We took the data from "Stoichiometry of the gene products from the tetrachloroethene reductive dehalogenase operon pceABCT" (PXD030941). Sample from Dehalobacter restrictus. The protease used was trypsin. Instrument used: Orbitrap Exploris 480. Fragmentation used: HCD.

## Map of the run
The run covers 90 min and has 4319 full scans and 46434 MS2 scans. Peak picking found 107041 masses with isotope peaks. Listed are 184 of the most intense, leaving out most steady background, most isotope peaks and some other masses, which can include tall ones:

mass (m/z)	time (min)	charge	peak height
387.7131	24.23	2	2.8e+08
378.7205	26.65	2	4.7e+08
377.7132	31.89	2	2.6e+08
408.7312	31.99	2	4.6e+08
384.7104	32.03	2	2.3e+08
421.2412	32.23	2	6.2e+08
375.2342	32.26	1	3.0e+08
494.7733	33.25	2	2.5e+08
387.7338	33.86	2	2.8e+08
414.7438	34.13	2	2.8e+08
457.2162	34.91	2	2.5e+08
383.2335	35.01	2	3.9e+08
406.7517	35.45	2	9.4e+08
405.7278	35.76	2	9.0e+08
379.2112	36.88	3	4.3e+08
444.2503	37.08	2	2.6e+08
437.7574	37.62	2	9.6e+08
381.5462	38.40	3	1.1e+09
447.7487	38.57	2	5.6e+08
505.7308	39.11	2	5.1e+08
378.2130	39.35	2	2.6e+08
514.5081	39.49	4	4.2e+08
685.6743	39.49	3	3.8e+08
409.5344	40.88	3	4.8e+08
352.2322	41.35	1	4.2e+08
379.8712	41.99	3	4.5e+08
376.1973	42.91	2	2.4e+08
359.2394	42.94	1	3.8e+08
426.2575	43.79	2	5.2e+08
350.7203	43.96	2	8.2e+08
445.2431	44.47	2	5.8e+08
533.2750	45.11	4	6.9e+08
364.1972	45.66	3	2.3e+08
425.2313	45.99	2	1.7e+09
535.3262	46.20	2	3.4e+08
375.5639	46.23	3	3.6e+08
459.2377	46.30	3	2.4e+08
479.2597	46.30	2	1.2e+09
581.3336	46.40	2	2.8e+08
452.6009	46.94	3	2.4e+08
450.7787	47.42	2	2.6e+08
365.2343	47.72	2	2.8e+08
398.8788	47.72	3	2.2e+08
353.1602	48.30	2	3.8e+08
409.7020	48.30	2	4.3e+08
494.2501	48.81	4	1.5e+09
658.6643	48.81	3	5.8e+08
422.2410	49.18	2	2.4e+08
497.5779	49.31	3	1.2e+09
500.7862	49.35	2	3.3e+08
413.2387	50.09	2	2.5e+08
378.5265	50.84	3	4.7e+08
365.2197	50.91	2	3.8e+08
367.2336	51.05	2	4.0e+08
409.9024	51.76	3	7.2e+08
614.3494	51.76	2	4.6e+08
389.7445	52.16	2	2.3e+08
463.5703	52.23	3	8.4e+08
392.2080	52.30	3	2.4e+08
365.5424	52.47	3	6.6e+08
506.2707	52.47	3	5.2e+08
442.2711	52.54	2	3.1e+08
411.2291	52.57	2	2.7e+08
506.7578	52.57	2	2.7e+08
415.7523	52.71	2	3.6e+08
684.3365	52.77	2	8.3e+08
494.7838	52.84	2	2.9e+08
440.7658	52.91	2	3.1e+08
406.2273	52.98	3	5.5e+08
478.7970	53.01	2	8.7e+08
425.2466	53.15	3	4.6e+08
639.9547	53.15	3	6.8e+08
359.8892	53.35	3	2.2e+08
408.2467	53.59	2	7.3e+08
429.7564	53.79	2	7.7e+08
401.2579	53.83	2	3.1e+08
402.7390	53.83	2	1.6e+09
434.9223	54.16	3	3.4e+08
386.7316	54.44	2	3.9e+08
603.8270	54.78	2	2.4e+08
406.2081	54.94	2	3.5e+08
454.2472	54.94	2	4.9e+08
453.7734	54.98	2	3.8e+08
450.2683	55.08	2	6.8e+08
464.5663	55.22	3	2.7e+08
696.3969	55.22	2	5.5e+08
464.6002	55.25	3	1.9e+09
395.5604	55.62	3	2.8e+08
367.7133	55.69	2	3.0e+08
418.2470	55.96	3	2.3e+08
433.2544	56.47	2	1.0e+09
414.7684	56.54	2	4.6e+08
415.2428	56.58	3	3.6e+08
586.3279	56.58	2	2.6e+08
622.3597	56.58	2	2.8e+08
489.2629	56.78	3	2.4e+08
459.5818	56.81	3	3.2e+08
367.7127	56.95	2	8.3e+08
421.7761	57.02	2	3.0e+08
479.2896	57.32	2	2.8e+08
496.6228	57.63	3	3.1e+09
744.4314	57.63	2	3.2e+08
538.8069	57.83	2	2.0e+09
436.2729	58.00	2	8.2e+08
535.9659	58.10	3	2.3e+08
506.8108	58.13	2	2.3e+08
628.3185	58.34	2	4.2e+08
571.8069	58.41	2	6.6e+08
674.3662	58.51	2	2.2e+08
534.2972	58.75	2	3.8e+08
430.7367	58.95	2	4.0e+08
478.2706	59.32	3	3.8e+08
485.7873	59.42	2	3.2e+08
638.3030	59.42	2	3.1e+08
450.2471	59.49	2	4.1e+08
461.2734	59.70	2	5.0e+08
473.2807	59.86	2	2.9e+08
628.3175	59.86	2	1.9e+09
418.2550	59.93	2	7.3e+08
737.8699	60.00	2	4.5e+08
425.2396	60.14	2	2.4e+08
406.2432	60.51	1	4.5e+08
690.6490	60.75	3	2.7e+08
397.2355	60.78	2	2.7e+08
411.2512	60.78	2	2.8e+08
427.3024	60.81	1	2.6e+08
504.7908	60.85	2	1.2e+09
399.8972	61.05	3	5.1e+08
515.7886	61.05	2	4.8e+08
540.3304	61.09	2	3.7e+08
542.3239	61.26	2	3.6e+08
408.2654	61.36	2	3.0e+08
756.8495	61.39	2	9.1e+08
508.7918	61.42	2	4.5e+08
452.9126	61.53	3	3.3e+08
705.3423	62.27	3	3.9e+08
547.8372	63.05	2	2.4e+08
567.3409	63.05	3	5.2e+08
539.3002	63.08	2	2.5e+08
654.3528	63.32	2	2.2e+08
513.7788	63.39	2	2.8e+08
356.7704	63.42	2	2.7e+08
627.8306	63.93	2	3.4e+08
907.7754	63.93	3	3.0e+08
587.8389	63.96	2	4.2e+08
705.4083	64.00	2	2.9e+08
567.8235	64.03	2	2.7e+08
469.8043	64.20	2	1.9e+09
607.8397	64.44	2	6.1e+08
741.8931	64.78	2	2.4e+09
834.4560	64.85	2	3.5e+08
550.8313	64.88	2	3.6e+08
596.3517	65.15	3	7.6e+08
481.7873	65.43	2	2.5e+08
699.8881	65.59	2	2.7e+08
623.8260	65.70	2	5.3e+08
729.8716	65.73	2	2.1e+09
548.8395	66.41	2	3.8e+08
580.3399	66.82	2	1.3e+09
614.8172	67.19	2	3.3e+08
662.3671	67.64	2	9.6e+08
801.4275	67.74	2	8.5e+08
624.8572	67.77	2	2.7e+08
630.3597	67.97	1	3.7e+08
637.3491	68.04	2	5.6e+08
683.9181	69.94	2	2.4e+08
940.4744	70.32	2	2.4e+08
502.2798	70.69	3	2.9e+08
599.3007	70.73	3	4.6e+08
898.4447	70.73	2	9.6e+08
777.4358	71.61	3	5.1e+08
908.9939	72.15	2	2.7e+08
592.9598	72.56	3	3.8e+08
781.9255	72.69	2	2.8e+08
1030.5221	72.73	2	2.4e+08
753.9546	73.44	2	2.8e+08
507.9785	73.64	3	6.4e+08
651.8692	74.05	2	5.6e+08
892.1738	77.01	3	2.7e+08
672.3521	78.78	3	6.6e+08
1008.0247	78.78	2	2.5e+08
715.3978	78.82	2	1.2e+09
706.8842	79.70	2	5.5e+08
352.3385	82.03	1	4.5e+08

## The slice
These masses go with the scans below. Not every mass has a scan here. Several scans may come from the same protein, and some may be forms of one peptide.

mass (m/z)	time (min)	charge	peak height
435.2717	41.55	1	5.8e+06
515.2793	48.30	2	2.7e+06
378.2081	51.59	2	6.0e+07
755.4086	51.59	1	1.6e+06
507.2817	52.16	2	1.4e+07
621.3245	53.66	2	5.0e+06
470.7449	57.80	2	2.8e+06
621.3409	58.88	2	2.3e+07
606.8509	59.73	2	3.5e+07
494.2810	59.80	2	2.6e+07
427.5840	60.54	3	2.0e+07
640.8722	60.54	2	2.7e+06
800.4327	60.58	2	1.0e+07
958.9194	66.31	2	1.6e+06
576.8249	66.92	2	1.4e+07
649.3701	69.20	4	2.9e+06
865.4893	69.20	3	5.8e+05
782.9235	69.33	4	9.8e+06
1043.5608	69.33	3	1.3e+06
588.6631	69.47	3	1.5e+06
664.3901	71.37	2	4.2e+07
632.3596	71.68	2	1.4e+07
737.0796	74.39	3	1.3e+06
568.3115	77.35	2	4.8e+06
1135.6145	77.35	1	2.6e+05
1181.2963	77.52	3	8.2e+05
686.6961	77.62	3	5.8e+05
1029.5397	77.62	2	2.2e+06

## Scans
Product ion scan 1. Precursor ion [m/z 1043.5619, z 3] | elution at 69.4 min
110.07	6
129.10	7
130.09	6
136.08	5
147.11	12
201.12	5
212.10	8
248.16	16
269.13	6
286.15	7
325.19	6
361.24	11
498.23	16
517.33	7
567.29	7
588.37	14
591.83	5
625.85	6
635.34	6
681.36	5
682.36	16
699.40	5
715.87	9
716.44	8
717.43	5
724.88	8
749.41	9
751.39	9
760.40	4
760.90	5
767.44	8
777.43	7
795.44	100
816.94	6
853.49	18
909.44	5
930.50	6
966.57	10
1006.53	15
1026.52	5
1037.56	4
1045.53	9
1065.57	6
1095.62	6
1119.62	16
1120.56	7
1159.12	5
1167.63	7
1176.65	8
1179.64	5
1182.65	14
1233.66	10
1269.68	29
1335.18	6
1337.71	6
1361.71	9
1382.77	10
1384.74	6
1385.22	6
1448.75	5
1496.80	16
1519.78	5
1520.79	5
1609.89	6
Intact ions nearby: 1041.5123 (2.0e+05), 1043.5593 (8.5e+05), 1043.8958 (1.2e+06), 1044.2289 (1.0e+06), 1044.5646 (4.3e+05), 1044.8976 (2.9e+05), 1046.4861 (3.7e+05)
Fragment ions: y1 at 147.11; y2 at 248.16; y3 at 361.24; y5 at 517.33; y6 at 588.37; y8 at 853.49; y9 at 966.57; y10 at 1095.62; y11 at 1182.65; y11^2+ at 591.83; y12 at 1269.68; y12^2+ at 635.34; y13 at 1382.77; y14 at 1496.80; y15 at 1609.89; y23^2+ at 1167.63; b2 at 286.15; b4 at 498.23; b6 at 682.36; b7 at 795.44; b9 at 1006.53; b10 at 1119.62; b11 at 1176.65; b12 at 1233.66; b13 at 1361.71; b13^2+ at 681.36; b14 at 1448.75; b14^2+ at 724.88; b15 at 1519.78; b15^2+ at 760.40; b16^2+ at 816.94; b18^2+ at 930.50; b26^2+ at 1335.18; y1-H2O at 129.10; y1-NH3 at 130.09; y7-NH3 at 699.40; y23-NH3^2+ at 1159.12; b2-NH3 at 269.13; b7-H2O at 777.43; b14-H2O^2+ at 715.87; b15-H2O^2+ at 751.39; a7 at 767.44; p-H2O^3+ at 1037.56; LS internal at 201.12; PN internal at 212.10; LPN internal at 325.19; PNLGGQ internal at 567.29; immonium H at 110.07; b15^2+ 13C at 760.90; b15 13C at 1520.79
Best match: ERPDALLPNLGGQSALNLSSELHQAGVLTK, probability 99%
Source protein: Carbamoyl-phosphate synthase large subunit (carB, A0A857DFD0)

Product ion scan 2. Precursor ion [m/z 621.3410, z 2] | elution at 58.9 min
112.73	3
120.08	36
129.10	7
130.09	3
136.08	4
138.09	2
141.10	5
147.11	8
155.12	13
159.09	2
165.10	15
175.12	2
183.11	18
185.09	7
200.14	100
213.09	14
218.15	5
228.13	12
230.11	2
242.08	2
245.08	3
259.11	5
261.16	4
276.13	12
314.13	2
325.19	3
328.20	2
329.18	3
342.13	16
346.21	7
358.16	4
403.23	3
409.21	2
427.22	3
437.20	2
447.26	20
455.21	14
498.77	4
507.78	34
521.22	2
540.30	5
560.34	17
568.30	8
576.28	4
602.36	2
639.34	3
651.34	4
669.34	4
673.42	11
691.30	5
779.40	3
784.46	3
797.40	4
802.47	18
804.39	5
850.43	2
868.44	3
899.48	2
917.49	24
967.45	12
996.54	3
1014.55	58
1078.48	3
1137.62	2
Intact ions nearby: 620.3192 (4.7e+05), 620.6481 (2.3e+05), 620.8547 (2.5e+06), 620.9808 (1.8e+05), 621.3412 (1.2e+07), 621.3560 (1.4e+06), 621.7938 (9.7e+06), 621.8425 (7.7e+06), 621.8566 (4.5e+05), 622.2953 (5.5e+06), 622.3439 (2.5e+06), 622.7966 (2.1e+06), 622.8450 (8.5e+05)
Fragment ions: y1 at 147.11; y2 at 218.15; y3 at 346.21; y4 at 447.26; y5 at 560.34; y6 at 673.42; y7 at 802.47; y8 at 917.49; y9 at 1014.55; y9^2+ at 507.78; b2 at 228.13; b3 at 325.19; y1-H2O at 129.10; y1-NH3 at 130.09; y3-H2O at 328.20; y3-NH3 at 329.18; y7-H2O at 784.46; y8-H2O at 899.48; y9-H2O at 996.54; y9-H2O^2+ at 498.77; a2 at 200.14; PD-CO internal at 185.09; PD internal at 213.09; TQ internal at 230.11; DE internal at 245.08; PDE internal at 342.13; DEL internal at 358.16; LPDE internal at 455.21; PDELL internal at 568.30; PDELLT internal at 669.34
Best match: NLPDELLTQAK, probability 99%
Source protein: Carbamoyl-phosphate synthase large subunit (carB, A0A857DFD0)

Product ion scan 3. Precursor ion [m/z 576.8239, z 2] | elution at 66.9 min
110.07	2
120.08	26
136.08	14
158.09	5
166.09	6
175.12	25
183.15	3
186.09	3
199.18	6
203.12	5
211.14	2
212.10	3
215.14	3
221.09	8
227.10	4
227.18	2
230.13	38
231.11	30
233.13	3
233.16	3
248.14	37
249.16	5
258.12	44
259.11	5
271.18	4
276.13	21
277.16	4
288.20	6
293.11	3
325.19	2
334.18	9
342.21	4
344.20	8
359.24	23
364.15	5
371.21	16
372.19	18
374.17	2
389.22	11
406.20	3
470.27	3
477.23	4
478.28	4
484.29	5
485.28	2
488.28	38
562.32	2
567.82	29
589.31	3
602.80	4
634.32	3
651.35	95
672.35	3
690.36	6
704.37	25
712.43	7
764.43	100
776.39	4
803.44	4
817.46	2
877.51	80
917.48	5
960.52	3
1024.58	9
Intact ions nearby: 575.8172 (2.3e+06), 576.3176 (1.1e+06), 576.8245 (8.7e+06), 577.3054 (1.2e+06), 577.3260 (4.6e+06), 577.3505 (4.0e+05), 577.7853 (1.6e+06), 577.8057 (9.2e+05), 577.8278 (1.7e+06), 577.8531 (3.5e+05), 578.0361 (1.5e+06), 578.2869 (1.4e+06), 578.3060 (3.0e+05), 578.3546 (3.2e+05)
Fragment ions: y1 at 175.12; y2 at 288.20; y3 at 359.24; y4 at 488.28; y5 at 651.35; y6 at 764.43; y7 at 877.51; y8 at 1024.58; b2 at 276.13; b3 at 389.22; y1-NH3 at 158.09; y2-NH3 at 271.18; y3-NH3 at 342.21; y4-H2O at 470.27; y5-NH3 at 634.32; b2-H2O at 258.12; b2-NH3 at 259.11; b3-H2O at 371.21; b3-NH3 at 372.19; b4-H2O at 484.29; b4-NH3 at 485.28; b6-H2O at 776.39; b8-H2O at 960.52; a2 at 248.14; p-H2O^2+ at 567.82; IL-CO internal at 199.18; IL internal at 227.18; LY-CO internal at 249.16; LY internal at 277.16; YE internal at 293.11; YEA internal at 364.15; LYE internal at 406.20; LYEA internal at 477.23; immonium F at 120.08; immonium Y at 136.08
Best match: QFILYEALR, probability 99%
Source protein: Carbamoyl-phosphate synthase large subunit (carB, A0A857DFD0)

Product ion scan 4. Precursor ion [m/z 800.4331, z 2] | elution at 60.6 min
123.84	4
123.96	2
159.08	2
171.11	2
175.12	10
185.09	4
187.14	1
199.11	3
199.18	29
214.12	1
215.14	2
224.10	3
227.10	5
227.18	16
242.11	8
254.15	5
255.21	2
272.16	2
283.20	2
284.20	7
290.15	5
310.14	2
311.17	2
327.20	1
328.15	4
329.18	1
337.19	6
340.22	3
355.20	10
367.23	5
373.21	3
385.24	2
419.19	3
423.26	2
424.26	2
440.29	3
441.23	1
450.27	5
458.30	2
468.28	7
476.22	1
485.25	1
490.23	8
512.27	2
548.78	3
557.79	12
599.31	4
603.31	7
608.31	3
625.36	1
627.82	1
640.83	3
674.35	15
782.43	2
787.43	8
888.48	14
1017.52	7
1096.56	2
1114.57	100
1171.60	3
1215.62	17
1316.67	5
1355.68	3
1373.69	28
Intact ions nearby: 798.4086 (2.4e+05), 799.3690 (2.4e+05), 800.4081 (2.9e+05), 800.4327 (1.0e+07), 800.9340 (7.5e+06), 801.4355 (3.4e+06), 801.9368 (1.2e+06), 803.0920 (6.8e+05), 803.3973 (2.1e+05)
Fragment ions: y1 at 175.12; y2 at 290.15; y3 at 419.19; y4 at 490.23; y5 at 603.31; y6 at 674.35; y7 at 787.43; y8 at 888.48; y9 at 1017.52; y10 at 1114.57; y10^2+ at 557.79; y11 at 1215.62; y11^2+ at 608.31; y12 at 1316.67; y13 at 1373.69; b2 at 227.18; b3 at 284.20; b4 at 385.24; y10-H2O at 1096.56; y10-H2O^2+ at 548.78; y11-H2O^2+ at 599.31; y13-H2O at 1355.68; b4-H2O at 367.23; b5-H2O at 468.28; a2 at 199.18; GT internal at 159.08; LG internal at 171.11; TI-CO internal at 187.14; TP internal at 199.11; TI internal at 215.14; PE internal at 227.10; LGT-H2O internal at 254.15; LGT internal at 272.16; TPE-H2O internal at 310.14; TPE internal at 328.15; LGTT internal at 373.21; PETI internal at 441.23; PETIA internal at 512.27; PETIAL internal at 625.36
Best match: ILGTTPETIALAEDR, probability 99%
Source protein: Carbamoyl-phosphate synthase large subunit (carB, A0A857DFD0)

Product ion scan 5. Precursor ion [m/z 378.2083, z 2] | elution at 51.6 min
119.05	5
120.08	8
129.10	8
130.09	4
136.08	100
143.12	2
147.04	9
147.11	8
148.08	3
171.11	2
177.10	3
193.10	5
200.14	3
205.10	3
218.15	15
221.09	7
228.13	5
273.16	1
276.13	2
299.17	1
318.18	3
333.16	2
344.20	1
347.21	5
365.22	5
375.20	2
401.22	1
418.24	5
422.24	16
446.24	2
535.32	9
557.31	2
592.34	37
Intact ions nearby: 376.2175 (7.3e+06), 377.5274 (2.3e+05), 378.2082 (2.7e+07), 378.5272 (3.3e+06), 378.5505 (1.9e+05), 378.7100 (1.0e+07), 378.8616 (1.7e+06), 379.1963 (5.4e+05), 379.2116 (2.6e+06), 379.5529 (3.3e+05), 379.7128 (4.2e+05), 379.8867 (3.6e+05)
Fragment ions: y1 at 147.11; y2 at 218.15; y3 at 365.22; y4 at 422.24; y5 at 535.32; y6 at 592.34; b2 at 221.09; y1-H2O at 129.10; y1-NH3 at 130.09; y2-H2O at 200.14; y3-H2O at 347.21; a2 at 193.10; GL-CO internal at 143.12; GL internal at 171.11; GF-CO internal at 177.10; GF internal at 205.10; GLG internal at 228.13; GFA internal at 276.13; LGF internal at 318.18; GLGF internal at 375.20; immonium F at 120.08; immonium Y at 136.08
Best match: YGLGFAK, probability 99%
Source protein: Carbamoyl-phosphate synthase large subunit (carB, A0A857DFD0)

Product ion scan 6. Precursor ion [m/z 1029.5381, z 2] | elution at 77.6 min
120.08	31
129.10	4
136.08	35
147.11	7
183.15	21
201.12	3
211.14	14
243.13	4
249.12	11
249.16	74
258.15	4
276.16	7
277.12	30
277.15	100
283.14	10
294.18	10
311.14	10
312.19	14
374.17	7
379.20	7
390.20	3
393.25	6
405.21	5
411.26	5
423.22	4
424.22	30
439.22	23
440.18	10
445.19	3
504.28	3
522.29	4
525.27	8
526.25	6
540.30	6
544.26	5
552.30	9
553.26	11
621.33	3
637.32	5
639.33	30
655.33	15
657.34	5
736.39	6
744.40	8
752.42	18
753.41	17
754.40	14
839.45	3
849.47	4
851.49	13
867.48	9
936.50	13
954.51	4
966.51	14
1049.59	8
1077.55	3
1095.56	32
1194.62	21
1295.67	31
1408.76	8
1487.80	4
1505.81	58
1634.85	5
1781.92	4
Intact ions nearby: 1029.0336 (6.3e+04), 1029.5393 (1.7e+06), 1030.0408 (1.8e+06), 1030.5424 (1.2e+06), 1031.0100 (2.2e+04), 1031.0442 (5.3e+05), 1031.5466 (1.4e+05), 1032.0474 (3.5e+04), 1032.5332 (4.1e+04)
Fragment ions: y1 at 147.11; y2 at 276.16; y3 at 439.22; y4 at 552.30; y5 at 639.33; y6 at 752.42; y7 at 851.49; y8 at 966.51; y9 at 1095.56; y10 at 1194.62; y11 at 1295.67; y12 at 1408.76; y13 at 1505.81; y13^2+ at 753.41; y14 at 1634.85; y15 at 1781.92; b2 at 277.15; b3 at 424.22; b4 at 553.26; y1-H2O at 129.10; y2-H2O at 258.15; y5-H2O at 621.33; y9-H2O at 1077.55; y13-H2O at 1487.80; y13-H2O^2+ at 744.40; a2 at 249.16; a4 at 525.27; PL-CO internal at 183.15; TV internal at 201.12; PL internal at 211.14; FE-CO internal at 249.12; FE internal at 277.12; YF-CO internal at 283.14; PLT-H2O internal at 294.18; YF internal at 311.14; PLT internal at 312.19; FEP internal at 374.17; PLTV internal at 411.26; YFE internal at 440.18; TVED internal at 445.19; PLTVE internal at 540.30; PLTVED internal at 655.33; immonium F at 120.08; immonium Y at 136.08
Best match: LYFEPLTVEDVLSIYEK, probability 99%
Source protein: Carbamoyl-phosphate synthase large subunit (carB, A0A857DFD0)

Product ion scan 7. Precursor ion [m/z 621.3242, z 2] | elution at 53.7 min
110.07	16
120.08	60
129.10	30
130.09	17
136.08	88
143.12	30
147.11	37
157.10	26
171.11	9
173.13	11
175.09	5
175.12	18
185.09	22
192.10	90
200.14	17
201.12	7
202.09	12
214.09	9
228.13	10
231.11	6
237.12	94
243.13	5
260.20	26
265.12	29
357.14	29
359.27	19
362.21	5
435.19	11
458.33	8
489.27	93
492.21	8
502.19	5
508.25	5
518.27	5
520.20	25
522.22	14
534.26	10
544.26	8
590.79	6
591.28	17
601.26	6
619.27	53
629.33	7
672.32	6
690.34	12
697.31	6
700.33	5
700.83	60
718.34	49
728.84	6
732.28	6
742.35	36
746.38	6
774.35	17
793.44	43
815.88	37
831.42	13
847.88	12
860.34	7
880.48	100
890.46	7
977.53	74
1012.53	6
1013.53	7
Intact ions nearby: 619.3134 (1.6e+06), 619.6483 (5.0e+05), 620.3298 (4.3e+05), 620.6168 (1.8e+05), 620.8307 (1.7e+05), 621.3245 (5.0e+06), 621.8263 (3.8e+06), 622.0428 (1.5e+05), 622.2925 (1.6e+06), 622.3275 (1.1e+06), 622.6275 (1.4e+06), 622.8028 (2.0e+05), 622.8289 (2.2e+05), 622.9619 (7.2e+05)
Fragment ions: y1 at 147.11; y2 at 260.20; y3 at 359.27; y4 at 458.33; y7 at 793.44; y8 at 880.48; y9 at 977.53; y9^2+ at 489.27; b2 at 265.12; y1-H2O at 129.10; y1-NH3 at 130.09; a2 at 237.12; PS-CO internal at 157.10; PS internal at 185.09; PSGD internal at 357.14; YVV internal at 362.21; GDYV internal at 435.19; PSGDY internal at 520.20; PSGDYV internal at 619.27; immonium Y at 136.08
Best match: YTPSGDYVVIK, probability 99%
Source protein: Carbamoyl-phosphate synthase large subunit (carB, A0A857DFD0)

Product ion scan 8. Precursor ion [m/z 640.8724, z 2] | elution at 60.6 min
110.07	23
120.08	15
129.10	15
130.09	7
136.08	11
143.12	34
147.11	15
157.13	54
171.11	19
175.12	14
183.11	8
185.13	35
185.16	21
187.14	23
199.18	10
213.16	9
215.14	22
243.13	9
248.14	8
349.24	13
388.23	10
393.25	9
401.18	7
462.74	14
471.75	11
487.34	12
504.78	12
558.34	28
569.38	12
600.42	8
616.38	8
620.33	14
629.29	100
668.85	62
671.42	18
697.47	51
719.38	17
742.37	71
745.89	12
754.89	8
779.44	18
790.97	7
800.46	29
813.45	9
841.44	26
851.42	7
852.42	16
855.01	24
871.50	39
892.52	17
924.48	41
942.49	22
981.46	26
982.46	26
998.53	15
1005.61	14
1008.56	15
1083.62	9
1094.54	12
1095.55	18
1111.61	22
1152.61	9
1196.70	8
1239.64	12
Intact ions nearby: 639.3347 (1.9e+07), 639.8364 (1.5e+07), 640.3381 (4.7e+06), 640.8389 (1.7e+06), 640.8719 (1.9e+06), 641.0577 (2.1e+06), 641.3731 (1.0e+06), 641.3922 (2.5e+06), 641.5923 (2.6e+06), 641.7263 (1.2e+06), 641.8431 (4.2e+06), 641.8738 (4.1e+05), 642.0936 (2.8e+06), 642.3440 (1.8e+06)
Compared with scan 3, this peptide measures about 128.10 Da heavier. Shifted by that mass: that scan's y3 to 487.34 (y4 here), y4 to 616.38 (y5 here), y5 to 779.44 (y6 here), y6 to 892.52 (y7 here), y7 to 1005.61 (y8 here).
Fragment ions: y1 at 147.11; y4 at 487.34; y5 at 616.38; y6 at 779.44; y7 at 892.52; y8 at 1005.61; y1-H2O at 129.10; y1-NH3 at 130.09; a2 at 248.14; immonium F at 120.08; immonium Y at 136.08
Best match: QFILYEALRK, probability 90%
Source protein: Carbamoyl-phosphate synthase large subunit (carB, A0A857DFD0)

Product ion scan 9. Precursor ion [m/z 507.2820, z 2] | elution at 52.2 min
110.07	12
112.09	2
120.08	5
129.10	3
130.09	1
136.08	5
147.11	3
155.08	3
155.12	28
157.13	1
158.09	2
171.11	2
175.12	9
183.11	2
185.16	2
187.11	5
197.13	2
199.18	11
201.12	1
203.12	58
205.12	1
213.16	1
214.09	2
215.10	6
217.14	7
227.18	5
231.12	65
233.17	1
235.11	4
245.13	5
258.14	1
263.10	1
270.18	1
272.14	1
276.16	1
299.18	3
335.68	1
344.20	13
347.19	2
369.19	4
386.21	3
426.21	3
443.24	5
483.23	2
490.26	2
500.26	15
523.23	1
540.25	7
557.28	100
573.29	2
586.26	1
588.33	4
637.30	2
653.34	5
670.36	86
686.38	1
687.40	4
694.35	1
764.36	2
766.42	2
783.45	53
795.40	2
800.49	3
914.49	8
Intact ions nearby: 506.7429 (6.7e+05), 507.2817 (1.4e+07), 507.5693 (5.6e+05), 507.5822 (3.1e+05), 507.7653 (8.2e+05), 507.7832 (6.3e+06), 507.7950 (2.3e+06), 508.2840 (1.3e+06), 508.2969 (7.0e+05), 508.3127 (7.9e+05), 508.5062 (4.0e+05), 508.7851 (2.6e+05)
Fragment ions: y1 at 175.12; y3 at 386.21; y4 at 443.24; y5 at 500.26; y6 at 557.28; y7 at 670.36; y7^2+ at 335.68; y8 at 783.45; y9 at 914.49; b2 at 231.12; b3 at 344.20; y1-NH3 at 158.09; y2-NH3 at 272.14; y3-NH3 at 369.19; y4-NH3 at 426.21; y5-NH3 at 483.23; y6-NH3 at 540.25; y7-NH3 at 653.34; y8-NH3 at 766.42; a2 at 203.12; GP internal at 155.08; LG internal at 171.11; IL-CO internal at 199.18; MI-CO internal at 217.14; IL internal at 227.18; MI internal at 245.13; immonium R-NH3 at 112.09
Best match: VMILGGGPNR, probability 99%
Source protein: Carbamoyl-phosphate synthase large subunit (carB, A0A857DFD0)

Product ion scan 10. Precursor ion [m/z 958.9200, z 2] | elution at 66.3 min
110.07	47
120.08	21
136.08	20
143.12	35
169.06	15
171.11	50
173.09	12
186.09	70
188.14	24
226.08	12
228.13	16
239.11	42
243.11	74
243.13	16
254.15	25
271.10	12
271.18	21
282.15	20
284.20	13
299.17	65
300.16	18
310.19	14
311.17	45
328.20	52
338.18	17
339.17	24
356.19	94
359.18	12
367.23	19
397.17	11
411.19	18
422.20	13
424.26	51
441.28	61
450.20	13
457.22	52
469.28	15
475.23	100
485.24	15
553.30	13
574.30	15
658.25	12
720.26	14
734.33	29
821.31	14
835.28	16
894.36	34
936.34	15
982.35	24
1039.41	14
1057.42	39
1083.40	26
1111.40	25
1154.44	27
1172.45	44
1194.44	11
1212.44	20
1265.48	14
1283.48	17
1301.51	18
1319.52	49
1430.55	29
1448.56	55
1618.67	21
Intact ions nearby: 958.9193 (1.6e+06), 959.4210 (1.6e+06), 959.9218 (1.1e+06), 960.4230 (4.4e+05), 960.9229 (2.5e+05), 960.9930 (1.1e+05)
Fragment ions: y4 at 475.23; y5 at 574.30; y6 at 734.33; y7 at 894.36; y8 at 1057.42; y9 at 1172.45; y10 at 1319.52; y11 at 1448.56; y13 at 1618.67; b2 at 171.11; b3 at 299.17; b4 at 356.19; b5 at 469.28; y4-H2O at 457.22; y8-H2O at 1039.41; y9-H2O at 1154.44; y10-H2O at 1301.51; y11-H2O at 1430.55; b3-NH3 at 282.15; b4-H2O at 338.18; b4-NH3 at 339.17; a2 at 143.12; a3 at 271.18; a4 at 328.20; a5 at 441.28; TA internal at 173.09; GQ internal at 186.09; HT internal at 239.11; GQG internal at 243.11; IE internal at 243.13; GIE internal at 300.16; C[Carbamidomethyl]VH internal at 397.17; immonium H at 110.07; immonium F at 120.08; immonium Y at 136.08
Best match: IGQGIEFDYC[Carbamidomethyl]C[Carbamidomethyl]VHTAF, probability 99%
Source protein: Carbamoyl-phosphate synthase large subunit (carB, A0A857DFD0)

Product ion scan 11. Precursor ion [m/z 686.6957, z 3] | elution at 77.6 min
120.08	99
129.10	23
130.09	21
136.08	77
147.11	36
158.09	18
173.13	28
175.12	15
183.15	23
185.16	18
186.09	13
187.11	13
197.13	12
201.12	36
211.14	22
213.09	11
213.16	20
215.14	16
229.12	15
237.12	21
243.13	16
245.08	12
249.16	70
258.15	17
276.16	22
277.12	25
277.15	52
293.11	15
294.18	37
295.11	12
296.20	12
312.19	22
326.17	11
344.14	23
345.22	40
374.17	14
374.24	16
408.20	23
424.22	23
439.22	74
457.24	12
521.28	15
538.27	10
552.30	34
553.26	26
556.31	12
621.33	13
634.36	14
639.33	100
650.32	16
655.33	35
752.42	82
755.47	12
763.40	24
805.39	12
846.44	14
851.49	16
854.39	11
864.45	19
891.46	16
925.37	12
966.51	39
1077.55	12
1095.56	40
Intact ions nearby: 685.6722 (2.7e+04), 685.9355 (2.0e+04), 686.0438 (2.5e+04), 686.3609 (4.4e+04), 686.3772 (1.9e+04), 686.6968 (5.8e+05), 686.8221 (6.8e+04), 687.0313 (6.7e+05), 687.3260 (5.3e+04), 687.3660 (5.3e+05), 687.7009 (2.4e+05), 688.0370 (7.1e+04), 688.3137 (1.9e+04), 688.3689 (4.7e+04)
Same neutral mass as scan 6, at another charge and at about the same time. Shared peaks include scan 6's y2, y3, y4, y5, y6, y7, y8 and y9.
Fragment ions: y1 at 147.11; y2 at 276.16; y3 at 439.22; y4 at 552.30; y5 at 639.33; y6 at 752.42; y7 at 851.49; y8 at 966.51; y9 at 1095.56; y15^2+ at 891.46; b2 at 277.15; b3 at 424.22; b4 at 553.26; b5 at 650.32; b6 at 763.40; b7 at 864.45; y1-H2O at 129.10; y1-NH3 at 130.09; y2-H2O at 258.15; y5-H2O at 621.33; y9-H2O at 1077.55; b7-H2O at 846.44; a2 at 249.16; TV-CO internal at 173.13; PL-CO internal at 183.15; VL-CO internal at 185.16; LT-H2O internal at 197.13; TV internal at 201.12; PL internal at 211.14; VL internal at 213.16; LT internal at 215.14; VE internal at 229.12; ED internal at 245.08; FE internal at 277.12; YE internal at 293.11; PLT-H2O internal at 294.18; PLT internal at 312.19; VED internal at 344.14; FEP internal at 374.17; PLTVED internal at 655.33; immonium F at 120.08; immonium Y at 136.08
Best match: LYFEPLTVEDVLSIYEK, probability 99%
Source protein: Carbamoyl-phosphate synthase large subunit (carB, A0A857DFD0)

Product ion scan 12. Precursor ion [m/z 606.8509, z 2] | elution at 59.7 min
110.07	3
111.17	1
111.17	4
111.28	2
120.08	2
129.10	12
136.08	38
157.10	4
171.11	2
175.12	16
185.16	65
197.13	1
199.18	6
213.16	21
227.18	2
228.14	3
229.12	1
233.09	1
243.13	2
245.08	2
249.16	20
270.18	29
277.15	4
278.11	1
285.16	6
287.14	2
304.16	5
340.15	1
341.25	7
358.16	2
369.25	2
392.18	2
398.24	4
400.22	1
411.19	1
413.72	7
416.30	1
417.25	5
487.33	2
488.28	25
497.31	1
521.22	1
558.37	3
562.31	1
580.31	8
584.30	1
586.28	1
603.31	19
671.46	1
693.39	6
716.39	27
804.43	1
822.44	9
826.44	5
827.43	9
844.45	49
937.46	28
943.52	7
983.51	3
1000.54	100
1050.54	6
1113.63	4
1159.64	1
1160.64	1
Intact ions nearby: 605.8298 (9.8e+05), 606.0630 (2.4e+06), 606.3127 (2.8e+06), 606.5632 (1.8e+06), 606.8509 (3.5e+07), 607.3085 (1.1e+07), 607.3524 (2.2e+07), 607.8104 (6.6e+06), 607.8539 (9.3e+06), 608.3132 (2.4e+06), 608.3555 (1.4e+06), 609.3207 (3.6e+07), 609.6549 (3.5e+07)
Fragment ions: y1 at 175.12; y2 at 304.16; y3 at 417.25; y4 at 488.28; y5 at 603.31; y6 at 716.39; y7 at 844.45; y8 at 943.52; y9 at 1000.54; y10 at 1113.63; b2 at 213.16; b3 at 270.18; b4 at 369.25; b5 at 497.31; y2-NH3 at 287.14; y3-NH3 at 400.22; y5-NH3 at 586.28; y7-H2O at 826.44; y7-NH3 at 827.43; y7-H2O^2+ at 413.72; y9-NH3 at 983.51; a2 at 185.16; a4 at 341.25; GV-CO internal at 129.10; GV internal at 157.10; IG internal at 171.11; VQ internal at 228.14; LD internal at 229.12; IE internal at 243.13; GVQ internal at 285.16; IGVQ internal at 398.24
Best match: VIGVQLDAIER, probability 99%
Source protein: Carbamoyl-phosphate synthase large subunit (carB, A0A857DFD0)
Looks chimeric with: YLDELYLER [z=2] - b2 at 277.15; b3 at 392.18; b4 at 521.22; y4 at 580.31; y5 at 693.39; y6 at 822.44; y7 at 937.46; y8 at 1050.54

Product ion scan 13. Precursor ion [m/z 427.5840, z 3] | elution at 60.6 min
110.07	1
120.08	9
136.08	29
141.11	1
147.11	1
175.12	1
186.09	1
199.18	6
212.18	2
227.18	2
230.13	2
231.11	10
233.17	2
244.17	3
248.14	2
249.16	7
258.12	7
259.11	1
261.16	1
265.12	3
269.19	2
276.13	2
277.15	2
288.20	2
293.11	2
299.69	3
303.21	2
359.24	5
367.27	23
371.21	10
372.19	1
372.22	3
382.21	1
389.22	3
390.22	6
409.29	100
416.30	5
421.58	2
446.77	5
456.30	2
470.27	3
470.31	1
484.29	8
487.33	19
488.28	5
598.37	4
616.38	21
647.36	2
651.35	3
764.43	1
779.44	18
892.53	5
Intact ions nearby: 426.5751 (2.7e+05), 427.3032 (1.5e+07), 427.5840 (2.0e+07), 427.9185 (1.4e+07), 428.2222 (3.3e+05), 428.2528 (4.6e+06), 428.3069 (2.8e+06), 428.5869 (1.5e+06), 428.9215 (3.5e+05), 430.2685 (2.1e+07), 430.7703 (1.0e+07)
Same neutral mass as scan 8, at another charge and at about the same time. Shared peaks include scan 8's y1, y4, y5, y6 and y7.
Fragment ions: y1 at 147.11; y2 at 303.21; y3 at 416.30; y4 at 487.33; y4^2+ at 244.17; y5 at 616.38; y6 at 779.44; y6^2+ at 390.22; y7 at 892.53; y7^2+ at 446.77; b2 at 276.13; b3 at 389.22; y4-NH3 at 470.31; y5-H2O at 598.37; y5-H2O^2+ at 299.69; b2-H2O at 258.12; b2-NH3 at 259.11; b3-H2O at 371.21; b3-NH3 at 372.19; b4-H2O at 484.29; b5-H2O at 647.36; a2 at 248.14; p-H2O^3+ at 421.58; IL-CO internal at 199.18; IL internal at 227.18; FI-CO internal at 233.17; LY-CO internal at 249.16; FI internal at 261.16; YE-CO internal at 265.12; LY internal at 277.15; YE internal at 293.11; EALR internal at 470.27; immonium F at 120.08; immonium Y at 136.08
Best match: QFILYEALRK, probability 99%
Source protein: Carbamoyl-phosphate synthase large subunit (carB, A0A857DFD0)

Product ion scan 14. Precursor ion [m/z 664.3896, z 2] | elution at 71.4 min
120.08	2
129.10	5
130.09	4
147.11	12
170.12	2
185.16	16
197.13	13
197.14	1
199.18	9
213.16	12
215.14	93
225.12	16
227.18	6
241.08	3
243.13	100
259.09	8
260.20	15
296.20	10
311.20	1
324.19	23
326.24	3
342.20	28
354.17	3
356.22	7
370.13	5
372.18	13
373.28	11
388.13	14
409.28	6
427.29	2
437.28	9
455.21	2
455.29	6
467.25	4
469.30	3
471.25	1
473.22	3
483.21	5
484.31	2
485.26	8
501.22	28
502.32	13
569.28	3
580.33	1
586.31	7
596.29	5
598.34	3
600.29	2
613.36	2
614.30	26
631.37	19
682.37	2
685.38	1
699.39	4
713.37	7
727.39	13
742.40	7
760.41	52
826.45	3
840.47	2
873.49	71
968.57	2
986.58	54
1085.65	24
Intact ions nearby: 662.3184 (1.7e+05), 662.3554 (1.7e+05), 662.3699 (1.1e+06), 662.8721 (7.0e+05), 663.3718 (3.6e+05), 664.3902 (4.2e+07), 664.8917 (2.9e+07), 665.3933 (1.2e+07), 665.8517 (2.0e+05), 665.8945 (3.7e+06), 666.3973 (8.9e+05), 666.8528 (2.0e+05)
Fragment ions: y1 at 147.11; y2 at 260.20; y3 at 373.28; y4 at 502.32; y5 at 631.37; y6 at 760.41; y7 at 873.49; y8 at 986.58; y9 at 1085.65; b2 at 243.13; b3 at 342.20; b4 at 455.29; b7 at 826.45; y1-H2O at 129.10; y1-NH3 at 130.09; y4-H2O at 484.31; y5-H2O at 613.36; y6-H2O at 742.40; y8-H2O at 968.57; b2-H2O at 225.12; b3-H2O at 324.19; b4-H2O at 437.28; a2 at 215.14; a4 at 427.29; LV-CO internal at 185.16; LL-CO internal at 199.18; LV internal at 213.16; LL internal at 227.18; EE-H2O internal at 241.08; EE internal at 259.09; LVL internal at 326.24; LEE-H2O internal at 354.17; LLE internal at 356.22; EEE-H2O internal at 370.13; LEE internal at 372.18; EEE internal at 388.13; LLEE internal at 485.26; LEEE internal at 501.22
Best match: ELVLLEEEILK, probability 99%
Source protein: Carbamoyl-phosphate synthase large subunit (carB, A0A857DFD0)

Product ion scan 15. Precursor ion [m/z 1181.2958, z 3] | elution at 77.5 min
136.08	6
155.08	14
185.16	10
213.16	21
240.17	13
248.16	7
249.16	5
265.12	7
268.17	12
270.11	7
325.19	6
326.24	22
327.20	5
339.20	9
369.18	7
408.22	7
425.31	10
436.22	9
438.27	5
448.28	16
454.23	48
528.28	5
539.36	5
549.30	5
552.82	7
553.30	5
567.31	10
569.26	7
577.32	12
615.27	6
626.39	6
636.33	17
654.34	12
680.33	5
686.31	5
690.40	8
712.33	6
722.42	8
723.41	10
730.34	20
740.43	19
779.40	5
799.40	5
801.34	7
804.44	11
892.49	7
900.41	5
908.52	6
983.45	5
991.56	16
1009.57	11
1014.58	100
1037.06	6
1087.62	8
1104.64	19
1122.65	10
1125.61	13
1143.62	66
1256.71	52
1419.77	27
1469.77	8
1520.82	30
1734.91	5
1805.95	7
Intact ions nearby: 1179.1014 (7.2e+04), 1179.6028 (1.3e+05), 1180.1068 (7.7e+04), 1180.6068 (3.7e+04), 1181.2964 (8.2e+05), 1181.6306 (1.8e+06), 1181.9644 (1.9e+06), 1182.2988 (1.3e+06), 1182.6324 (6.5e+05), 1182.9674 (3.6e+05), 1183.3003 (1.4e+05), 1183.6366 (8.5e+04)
Fragment ions: y2 at 248.16; y4 at 448.28; y5 at 577.32; y6 at 690.40; y7 at 804.44; y9 at 1014.58; y10 at 1143.62; y11 at 1256.71; y12 at 1419.77; y13 at 1520.82; y15 at 1734.91; y16 at 1805.95; y19^2+ at 1037.06; b2 at 213.16; b3 at 326.24; b4 at 425.31; b5 at 539.36; b6 at 626.39; b7 at 740.43; b9 at 908.52; b10 at 1009.57; b11 at 1122.65; b14 at 1469.77; y10-H2O at 1125.61; b7-H2O at 722.42; b7-NH3 at 723.41; b10-H2O at 991.56; b11-H2O at 1104.64; a2 at 185.16; PG internal at 155.08; TY internal at 265.12; PGI internal at 268.17; DPG internal at 270.11; PLN internal at 325.19; LVN internal at 327.20; PGIA internal at 339.20; PLNL internal at 438.27; EPLN internal at 454.23; PGIADV internal at 553.30; PLNLE internal at 567.31; PLNLES internal at 654.34; immonium Y at 136.08
Best match: IVLVNSNPATIMTDPGIADVTYIEPLNLESLTK, probability 99%
Source protein: Carbamoyl-phosphate synthase large subunit (carB, A0A857DFD0)

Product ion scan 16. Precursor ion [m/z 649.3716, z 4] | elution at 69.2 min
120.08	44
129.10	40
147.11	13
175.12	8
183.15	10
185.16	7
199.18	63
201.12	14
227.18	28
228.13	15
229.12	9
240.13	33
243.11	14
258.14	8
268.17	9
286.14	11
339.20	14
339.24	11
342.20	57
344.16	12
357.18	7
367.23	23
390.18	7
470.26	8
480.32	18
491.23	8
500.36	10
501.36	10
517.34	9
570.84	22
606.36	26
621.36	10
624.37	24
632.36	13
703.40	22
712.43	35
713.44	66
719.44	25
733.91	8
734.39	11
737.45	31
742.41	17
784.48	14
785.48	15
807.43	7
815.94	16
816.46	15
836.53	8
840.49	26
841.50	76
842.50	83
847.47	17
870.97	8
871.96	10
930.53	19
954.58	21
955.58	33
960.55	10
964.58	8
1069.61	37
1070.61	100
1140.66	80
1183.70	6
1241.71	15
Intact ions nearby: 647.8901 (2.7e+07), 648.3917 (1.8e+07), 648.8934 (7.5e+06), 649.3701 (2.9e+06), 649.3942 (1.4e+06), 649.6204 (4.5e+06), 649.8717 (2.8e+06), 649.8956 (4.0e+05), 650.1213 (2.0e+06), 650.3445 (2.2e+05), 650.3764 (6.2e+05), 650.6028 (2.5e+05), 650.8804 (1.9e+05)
Fragment ions: y1 at 147.11; y4 at 517.34; y5 at 632.36; y6 at 703.40; y8 at 930.53; y10 at 1140.66; y10^2+ at 570.84; y11 at 1241.71; y11^2+ at 621.36; y14^2+ at 742.41; y15^2+ at 815.94; b2 at 258.14; b6 at 624.37; b7 at 737.45; b8 at 836.53; b9 at 964.58; y1-H2O at 129.10; y15-NH3^2+ at 807.43; y16-H2O^2+ at 870.97; b2-H2O at 240.13; b6-H2O at 606.36; b7-H2O at 719.44; GGQ internal at 243.11; PLG internal at 268.17; KPL internal at 339.24; GGQT internal at 344.16; PLGV internal at 367.23; QFGG internal at 390.18; PLGVI internal at 480.32; immonium F at 120.08
Best match: EKPLGVIVQFGGQTPLNIADELKK, probability 99%
Source protein: Carbamoyl-phosphate synthase large subunit (carB, A0A857DFD0)
Looks chimeric with: LLDLGAPDIIVR [z=2] - y1 at 175.12; b2 at 227.18; b3 at 342.20; y4 at 500.36; y6 at 712.43; y8 at 840.49

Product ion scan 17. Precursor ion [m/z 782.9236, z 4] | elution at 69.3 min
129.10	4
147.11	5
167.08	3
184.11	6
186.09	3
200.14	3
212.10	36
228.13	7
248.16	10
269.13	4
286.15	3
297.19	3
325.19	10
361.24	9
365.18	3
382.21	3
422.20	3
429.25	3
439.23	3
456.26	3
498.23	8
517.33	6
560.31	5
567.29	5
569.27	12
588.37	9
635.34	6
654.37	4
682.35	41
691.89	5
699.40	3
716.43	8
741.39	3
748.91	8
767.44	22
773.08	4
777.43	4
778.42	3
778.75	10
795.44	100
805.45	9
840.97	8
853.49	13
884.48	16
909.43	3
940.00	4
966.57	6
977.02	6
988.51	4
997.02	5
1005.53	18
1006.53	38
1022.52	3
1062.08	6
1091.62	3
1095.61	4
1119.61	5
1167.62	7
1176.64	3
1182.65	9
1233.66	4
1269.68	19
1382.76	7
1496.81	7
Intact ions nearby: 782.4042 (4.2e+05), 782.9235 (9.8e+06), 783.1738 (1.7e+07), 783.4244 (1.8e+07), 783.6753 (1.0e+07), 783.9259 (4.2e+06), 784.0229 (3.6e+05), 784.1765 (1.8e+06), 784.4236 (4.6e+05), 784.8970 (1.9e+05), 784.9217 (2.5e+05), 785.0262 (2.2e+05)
Same neutral mass as scan 1, at another charge and at about the same time. Recurring here: that scan's y9, y10, y11, y12, y12^2+, y13, y14 and y23^2+.
Fragment ions: y1 at 147.11; y2 at 248.16; y3 at 361.24; y5 at 517.33; y6 at 588.37; y7 at 716.43; y8 at 853.49; y9 at 966.57; y10 at 1095.61; y11 at 1182.65; y12 at 1269.68; y12^2+ at 635.34; y13 at 1382.76; y13^2+ at 691.89; y14 at 1496.81; y14^2+ at 748.91; y15^2+ at 805.45; y16^2+ at 840.97; y17^2+ at 884.48; y19^2+ at 977.02; y20^2+ at 1005.53; y21^2+ at 1062.08; y23^2+ at 1167.62; y23^3+ at 778.75; b2 at 286.15; b4 at 498.23; b5 at 569.27; b6 at 682.35; b7 at 795.44; b9 at 1006.53; b10 at 1119.61; b10^2+ at 560.31; b11 at 1176.64; b12 at 1233.66; y1-H2O at 129.10; y7-NH3 at 699.40; y18-NH3^2+ at 940.00; y20-NH3^2+ at 997.02; b2-NH3 at 269.13; b7-H2O at 777.43; b9-H2O at 988.51; a7 at 767.44; a10 at 1091.62; p-H2O^4+ at 778.42; PN-CO internal at 184.11; GQ internal at 186.09; NL-CO internal at 200.14; PN internal at 212.10; NL internal at 228.13; LPN internal at 325.19; PNLG internal at 382.21; PNLGG internal at 439.23; PNLGGQ internal at 567.29
Best match: ERPDALLPNLGGQSALNLSSELHQAGVLTK, probability 99%
Source protein: Carbamoyl-phosphate synthase large subunit (carB, A0A857DFD0)

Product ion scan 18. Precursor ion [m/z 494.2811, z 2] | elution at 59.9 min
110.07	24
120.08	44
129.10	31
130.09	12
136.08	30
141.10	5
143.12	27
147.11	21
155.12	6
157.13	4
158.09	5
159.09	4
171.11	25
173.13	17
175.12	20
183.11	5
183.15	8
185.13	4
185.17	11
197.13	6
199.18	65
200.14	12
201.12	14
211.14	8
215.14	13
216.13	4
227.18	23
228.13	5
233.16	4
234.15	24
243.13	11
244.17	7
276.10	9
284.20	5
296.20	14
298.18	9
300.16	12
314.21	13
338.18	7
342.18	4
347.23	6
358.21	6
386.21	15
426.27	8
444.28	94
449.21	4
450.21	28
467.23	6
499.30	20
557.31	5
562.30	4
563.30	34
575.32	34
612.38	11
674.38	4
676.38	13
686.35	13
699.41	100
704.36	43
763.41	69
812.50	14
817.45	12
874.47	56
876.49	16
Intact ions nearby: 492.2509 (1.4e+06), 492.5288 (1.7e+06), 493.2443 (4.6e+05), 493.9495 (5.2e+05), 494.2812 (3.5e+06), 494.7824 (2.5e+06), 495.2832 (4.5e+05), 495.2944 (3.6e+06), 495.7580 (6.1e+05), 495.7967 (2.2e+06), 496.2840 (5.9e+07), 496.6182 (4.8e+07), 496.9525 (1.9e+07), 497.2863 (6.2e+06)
Fragment ions: y1 at 147.11; y2 at 234.15; y3 at 347.23; y4 at 444.28; y5 at 575.32; y6 at 704.36; y7 at 817.45; y8 at 874.47; b2 at 171.11; b3 at 284.20; y1-H2O at 129.10; y1-NH3 at 130.09; y2-H2O at 216.13; y4-H2O at 426.27; y5-H2O at 557.31; y6-H2O at 686.35; a2 at 143.12; PLS internal at 298.18; GIE internal at 300.16; MPL internal at 342.18
Best match: LGIEMPLSK, probability 99%
Source protein: Carbamoyl-phosphate synthase large subunit (carB, A0A857DFD0)

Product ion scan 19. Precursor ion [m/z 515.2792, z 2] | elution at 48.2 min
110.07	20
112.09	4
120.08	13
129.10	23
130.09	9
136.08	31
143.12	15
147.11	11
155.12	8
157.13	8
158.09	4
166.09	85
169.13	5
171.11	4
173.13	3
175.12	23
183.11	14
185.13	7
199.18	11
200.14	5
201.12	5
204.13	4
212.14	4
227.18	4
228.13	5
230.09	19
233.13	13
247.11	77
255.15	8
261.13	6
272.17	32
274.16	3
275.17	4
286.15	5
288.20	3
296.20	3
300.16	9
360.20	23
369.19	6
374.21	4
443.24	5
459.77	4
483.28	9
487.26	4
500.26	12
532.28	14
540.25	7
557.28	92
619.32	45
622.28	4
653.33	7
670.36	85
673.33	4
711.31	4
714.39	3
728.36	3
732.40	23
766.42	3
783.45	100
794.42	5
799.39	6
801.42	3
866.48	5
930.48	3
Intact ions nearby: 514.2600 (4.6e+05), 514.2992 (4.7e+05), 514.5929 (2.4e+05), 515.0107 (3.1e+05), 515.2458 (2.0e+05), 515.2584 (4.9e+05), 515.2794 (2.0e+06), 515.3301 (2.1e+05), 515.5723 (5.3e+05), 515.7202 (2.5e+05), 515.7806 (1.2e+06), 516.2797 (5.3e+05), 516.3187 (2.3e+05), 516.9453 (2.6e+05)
Relative to scan 9, this peptide measures about 15.99 Da heavier. Recurring here: scan 9's y1, y4, y5, y6, y7 and y8. Shifted by that mass: that scan's b2 to 247.11, b3 to 360.20, y9 to 930.48.
Fragment ions: y1 at 175.12; y4 at 443.24; y5 at 500.26; y6 at 557.28; y7 at 670.36; y8 at 783.45; y9 at 930.48; b2 at 247.11; b3 at 360.20; y1-NH3 at 158.09; y3-NH3 at 369.19; y6-NH3 at 540.25; y7-NH3 at 653.33; y8-NH3 at 766.42; y9-CH4SO at 866.48; b2-CH4SO at 183.11; b3-CH4SO at 296.20; p-CH4SO^2+ at 483.28; LG-CO internal at 143.12; LG internal at 171.11; IL-CO internal at 199.18; IL internal at 227.18; LGG internal at 228.13; M[Oxidation]I-CO internal at 233.13; M[Oxidation]I internal at 261.13; M[Oxidation]IL internal at 374.21; immonium R-NH3 at 112.09
Best match: VM[Oxidation]ILGGGPNR, probability 98%
Source protein: Carbamoyl-phosphate synthase large subunit (carB, A0A857DFD0)

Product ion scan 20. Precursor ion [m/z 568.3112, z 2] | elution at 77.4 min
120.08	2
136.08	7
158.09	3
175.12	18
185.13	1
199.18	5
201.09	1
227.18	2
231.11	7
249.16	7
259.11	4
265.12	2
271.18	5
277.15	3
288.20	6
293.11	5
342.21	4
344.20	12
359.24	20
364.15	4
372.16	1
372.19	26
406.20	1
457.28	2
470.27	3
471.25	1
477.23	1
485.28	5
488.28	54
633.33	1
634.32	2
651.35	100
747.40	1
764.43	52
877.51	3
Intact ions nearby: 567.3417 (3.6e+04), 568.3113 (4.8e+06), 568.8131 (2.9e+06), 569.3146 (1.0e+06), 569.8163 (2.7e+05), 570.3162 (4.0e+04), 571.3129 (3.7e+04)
Compared with scan 3, this peptide measures about 17.03 Da lighter. Recurring here: that scan's y1, y2, y3, y4, y5, y6 and y7. Moved by the same mass: scan 3's b2 to 259.11, b3 to 372.19.
Fragment ions: y1 at 175.12; y2 at 288.20; y3 at 359.24; y4 at 488.28; y5 at 651.35; y6 at 764.43; y7 at 877.51; b2 at 259.11; b3 at 372.19; b4 at 485.28; y1-NH3 at 158.09; y2-NH3 at 271.18; y3-NH3 at 342.21; y4-H2O at 470.27; y4-NH3 at 471.25; y5-H2O at 633.33; y5-NH3 at 634.32; y6-NH3 at 747.40; a2 at 231.11; a3 at 344.20; a4 at 457.28; AL internal at 185.13; IL-CO internal at 199.18; EA internal at 201.09; IL internal at 227.18; LY-CO internal at 249.16; YE-CO internal at 265.12; LY internal at 277.15; YE internal at 293.11; YEA internal at 364.15; LYE internal at 406.20; LYEA internal at 477.23; immonium F at 120.08; immonium Y at 136.08
Best match: [Gln->pyro-Glu]-QFILYEALR, probability 99%
Source protein: Carbamoyl-phosphate synthase large subunit (carB, A0A857DFD0)

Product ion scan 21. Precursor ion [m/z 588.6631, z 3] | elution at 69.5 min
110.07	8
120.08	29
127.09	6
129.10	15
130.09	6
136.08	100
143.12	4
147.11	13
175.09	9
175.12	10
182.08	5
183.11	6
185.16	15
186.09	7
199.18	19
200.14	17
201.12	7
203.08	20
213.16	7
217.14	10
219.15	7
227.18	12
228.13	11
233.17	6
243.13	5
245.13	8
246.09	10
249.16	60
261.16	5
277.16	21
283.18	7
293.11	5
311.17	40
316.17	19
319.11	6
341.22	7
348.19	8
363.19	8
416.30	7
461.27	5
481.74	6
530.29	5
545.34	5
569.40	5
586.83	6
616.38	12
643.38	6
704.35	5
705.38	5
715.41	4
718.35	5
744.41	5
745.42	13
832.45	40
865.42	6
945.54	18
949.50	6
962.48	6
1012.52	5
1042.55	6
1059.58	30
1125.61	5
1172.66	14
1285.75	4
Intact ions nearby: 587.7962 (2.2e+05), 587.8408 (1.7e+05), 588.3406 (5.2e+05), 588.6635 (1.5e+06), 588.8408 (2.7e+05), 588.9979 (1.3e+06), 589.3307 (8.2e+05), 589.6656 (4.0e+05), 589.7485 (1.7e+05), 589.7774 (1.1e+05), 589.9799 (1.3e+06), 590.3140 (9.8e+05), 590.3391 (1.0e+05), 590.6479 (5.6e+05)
Fragment ions: y1 at 147.11; y3 at 416.30; y4 at 545.34; y5 at 616.38; y6 at 745.42; y7 at 832.45; y8 at 945.54; y9 at 1059.58; y9^2+ at 530.29; y10 at 1172.66; y10^2+ at 586.83; y11 at 1285.75; y11^2+ at 643.38; y13^2+ at 744.41; b2 at 277.16; b3 at 348.19; y1-H2O at 129.10; y1-NH3 at 130.09; y3-NH3^2+ at 200.14; y9-NH3 at 1042.55; a2 at 249.16; AM-CO internal at 175.09; LS-H2O internal at 183.11; LL-CO internal at 199.18; LS internal at 201.12; AM internal at 203.08; ML-CO internal at 217.14; LL internal at 227.18; LN internal at 228.13; EI internal at 243.13; ML internal at 245.13; LAM internal at 316.17; LLN internal at 341.22; immonium Y at 136.08
Best match: YLAMLLNLSEAEIRK, probability 99%
Source protein: Carbamoyl-phosphate synthase large subunit (carB, A0A857DFD0)

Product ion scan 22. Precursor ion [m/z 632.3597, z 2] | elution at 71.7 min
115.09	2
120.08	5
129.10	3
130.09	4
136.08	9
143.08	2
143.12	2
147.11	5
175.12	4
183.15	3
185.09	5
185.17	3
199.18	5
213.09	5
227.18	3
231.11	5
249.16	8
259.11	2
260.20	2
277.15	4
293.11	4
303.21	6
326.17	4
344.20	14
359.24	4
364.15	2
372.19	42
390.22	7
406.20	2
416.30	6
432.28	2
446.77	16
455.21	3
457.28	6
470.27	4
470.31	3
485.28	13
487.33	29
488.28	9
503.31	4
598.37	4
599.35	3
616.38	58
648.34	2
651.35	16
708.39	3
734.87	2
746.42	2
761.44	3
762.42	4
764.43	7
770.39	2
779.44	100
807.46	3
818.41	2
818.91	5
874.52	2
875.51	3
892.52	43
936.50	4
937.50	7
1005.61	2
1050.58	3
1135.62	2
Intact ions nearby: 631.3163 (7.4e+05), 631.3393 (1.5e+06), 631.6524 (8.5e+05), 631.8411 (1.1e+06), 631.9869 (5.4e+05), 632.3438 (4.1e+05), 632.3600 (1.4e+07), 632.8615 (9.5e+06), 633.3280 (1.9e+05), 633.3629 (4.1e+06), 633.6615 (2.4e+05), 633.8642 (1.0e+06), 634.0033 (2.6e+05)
Compared with scan 13, the neutral mass is about 17.03 Da lighter. Shared peaks include scan 13's y2, y3, y4, y5, y6, y6^2+, y7 and y7^2+. Moved by the same mass: that scan's b2 to 259.11, b3 to 372.19.
Fragment ions: y1 at 147.11; y2 at 303.21; y3 at 416.30; y4 at 487.33; y5 at 616.38; y6 at 779.44; y6^2+ at 390.22; y7 at 892.52; y7^2+ at 446.77; y8 at 1005.61; y8^2+ at 503.31; b2 at 259.11; b3 at 372.19; b4 at 485.28; b5 at 648.34; y1-H2O at 129.10; y1-NH3 at 130.09; y4-NH3 at 470.31; y5-H2O at 598.37; y5-NH3 at 599.35; y6-H2O at 761.44; y6-NH3 at 762.42; y7-H2O at 874.52; y7-NH3 at 875.51; a2 at 231.11; a3 at 344.20; a4 at 457.28; IL-CO internal at 199.18; IL internal at 227.18; LY-CO internal at 249.16; LY internal at 277.15; YE internal at 293.11; YEA internal at 364.15; LYE internal at 406.20; EALR internal at 470.27; immonium F at 120.08; immonium Y at 136.08
Best match: [Gln->pyro-Glu]-QFILYEALRK, probability 99%
Source protein: Carbamoyl-phosphate synthase large subunit (carB, A0A857DFD0)
Looks chimeric with: DPIEVFETALK [z=2] - b2 at 213.09; y2 at 260.20; b3 at 326.17; y4 at 432.28; b4 at 455.21; y6 at 708.39; y7 at 807.46; y8 at 936.50

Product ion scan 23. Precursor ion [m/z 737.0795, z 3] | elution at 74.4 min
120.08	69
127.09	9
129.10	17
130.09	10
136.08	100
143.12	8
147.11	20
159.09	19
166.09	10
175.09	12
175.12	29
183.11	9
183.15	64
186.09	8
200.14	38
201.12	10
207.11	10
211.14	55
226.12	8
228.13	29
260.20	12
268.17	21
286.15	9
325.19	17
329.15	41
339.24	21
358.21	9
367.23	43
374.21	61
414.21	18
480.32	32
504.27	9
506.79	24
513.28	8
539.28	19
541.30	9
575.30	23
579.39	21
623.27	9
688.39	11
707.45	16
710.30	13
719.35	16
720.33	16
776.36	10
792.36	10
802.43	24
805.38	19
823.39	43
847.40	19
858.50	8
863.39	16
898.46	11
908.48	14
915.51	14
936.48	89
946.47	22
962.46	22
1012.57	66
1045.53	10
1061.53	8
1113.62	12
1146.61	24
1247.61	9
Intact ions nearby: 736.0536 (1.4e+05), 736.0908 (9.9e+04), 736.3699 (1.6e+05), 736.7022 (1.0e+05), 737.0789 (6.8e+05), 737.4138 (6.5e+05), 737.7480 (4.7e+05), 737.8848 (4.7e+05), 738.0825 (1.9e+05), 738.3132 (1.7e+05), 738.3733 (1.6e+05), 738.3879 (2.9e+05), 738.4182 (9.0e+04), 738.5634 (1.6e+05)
Fragment ions: y1 at 147.11; y2 at 260.20; y4 at 504.27; y5 at 575.30; y6 at 688.39; y7 at 802.43; y8 at 915.51; y9 at 1012.57; y9^2+ at 506.79; y10 at 1113.62; b2 at 211.14; b3 at 268.17; b4 at 367.23; b5 at 480.32; b6 at 579.39; b7 at 707.45; y1-H2O at 129.10; y1-NH3 at 130.09; a2 at 183.15; a4 at 339.24; PLN internal at 325.19; immonium F at 120.08
Best match: PLGVIVQFGGQTPLNIADELK, probability 99%
Source protein: Carbamoyl-phosphate synthase large subunit (carB, A0A857DFD0)

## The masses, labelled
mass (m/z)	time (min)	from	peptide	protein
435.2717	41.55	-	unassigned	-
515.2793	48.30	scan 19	VM[Oxidation]ILGGGPNR	carB
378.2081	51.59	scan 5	YGLGFAK	carB
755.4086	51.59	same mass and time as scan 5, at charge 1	YGLGFAK	carB
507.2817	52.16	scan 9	VMILGGGPNR	carB
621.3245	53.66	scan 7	YTPSGDYVVIK	carB
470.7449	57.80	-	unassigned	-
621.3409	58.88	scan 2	NLPDELLTQAK	carB
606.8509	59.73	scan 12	VIGVQLDAIER	carB
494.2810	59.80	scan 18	LGIEMPLSK	carB
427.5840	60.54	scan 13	QFILYEALRK	carB
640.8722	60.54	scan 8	QFILYEALRK	carB
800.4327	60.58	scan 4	ILGTTPETIALAEDR	carB
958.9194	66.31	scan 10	IGQGIEFDYC[Carbamidomethyl]C[Carbamidomethyl]VHTAF	carB
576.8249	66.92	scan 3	QFILYEALR	carB
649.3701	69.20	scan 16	EKPLGVIVQFGGQTPLNIADELKK	carB
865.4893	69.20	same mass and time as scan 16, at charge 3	EKPLGVIVQFGGQTPLNIADELKK	carB
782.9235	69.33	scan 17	ERPDALLPNLGGQSALNLSSELHQAGVLTK	carB
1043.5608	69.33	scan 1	ERPDALLPNLGGQSALNLSSELHQAGVLTK	carB
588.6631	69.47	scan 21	YLAMLLNLSEAEIRK	carB
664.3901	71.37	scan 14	ELVLLEEEILK	carB
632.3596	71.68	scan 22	[Gln->pyro-Glu]-QFILYEALRK	carB
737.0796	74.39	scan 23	PLGVIVQFGGQTPLNIADELK	carB
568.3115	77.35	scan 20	[Gln->pyro-Glu]-QFILYEALR	carB
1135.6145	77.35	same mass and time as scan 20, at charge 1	[Gln->pyro-Glu]-QFILYEALR	carB
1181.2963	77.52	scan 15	IVLVNSNPATIMTDPGIADVTYIEPLNLESLTK	carB
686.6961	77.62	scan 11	LYFEPLTVEDVLSIYEK	carB
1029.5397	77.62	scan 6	LYFEPLTVEDVLSIYEK	carB

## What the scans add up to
- Scans 1, 2, 3, 4, 5, 6, 7, 8, 9, 10, 11, 12, 13, 14, 15, 16, 17, 18, 19, 20, 21, 22 and 23: 17 peptides of Carbamoyl-phosphate synthase large subunit (carB, A0A857DFD0). These scans cover residues 44-76, 81-110, 115-125, 139-147, 345-355, 404-410, 432-441, 464-474, 479-489, 497-511, 554-579, 608-648 and 653-667 of its 1074 residues.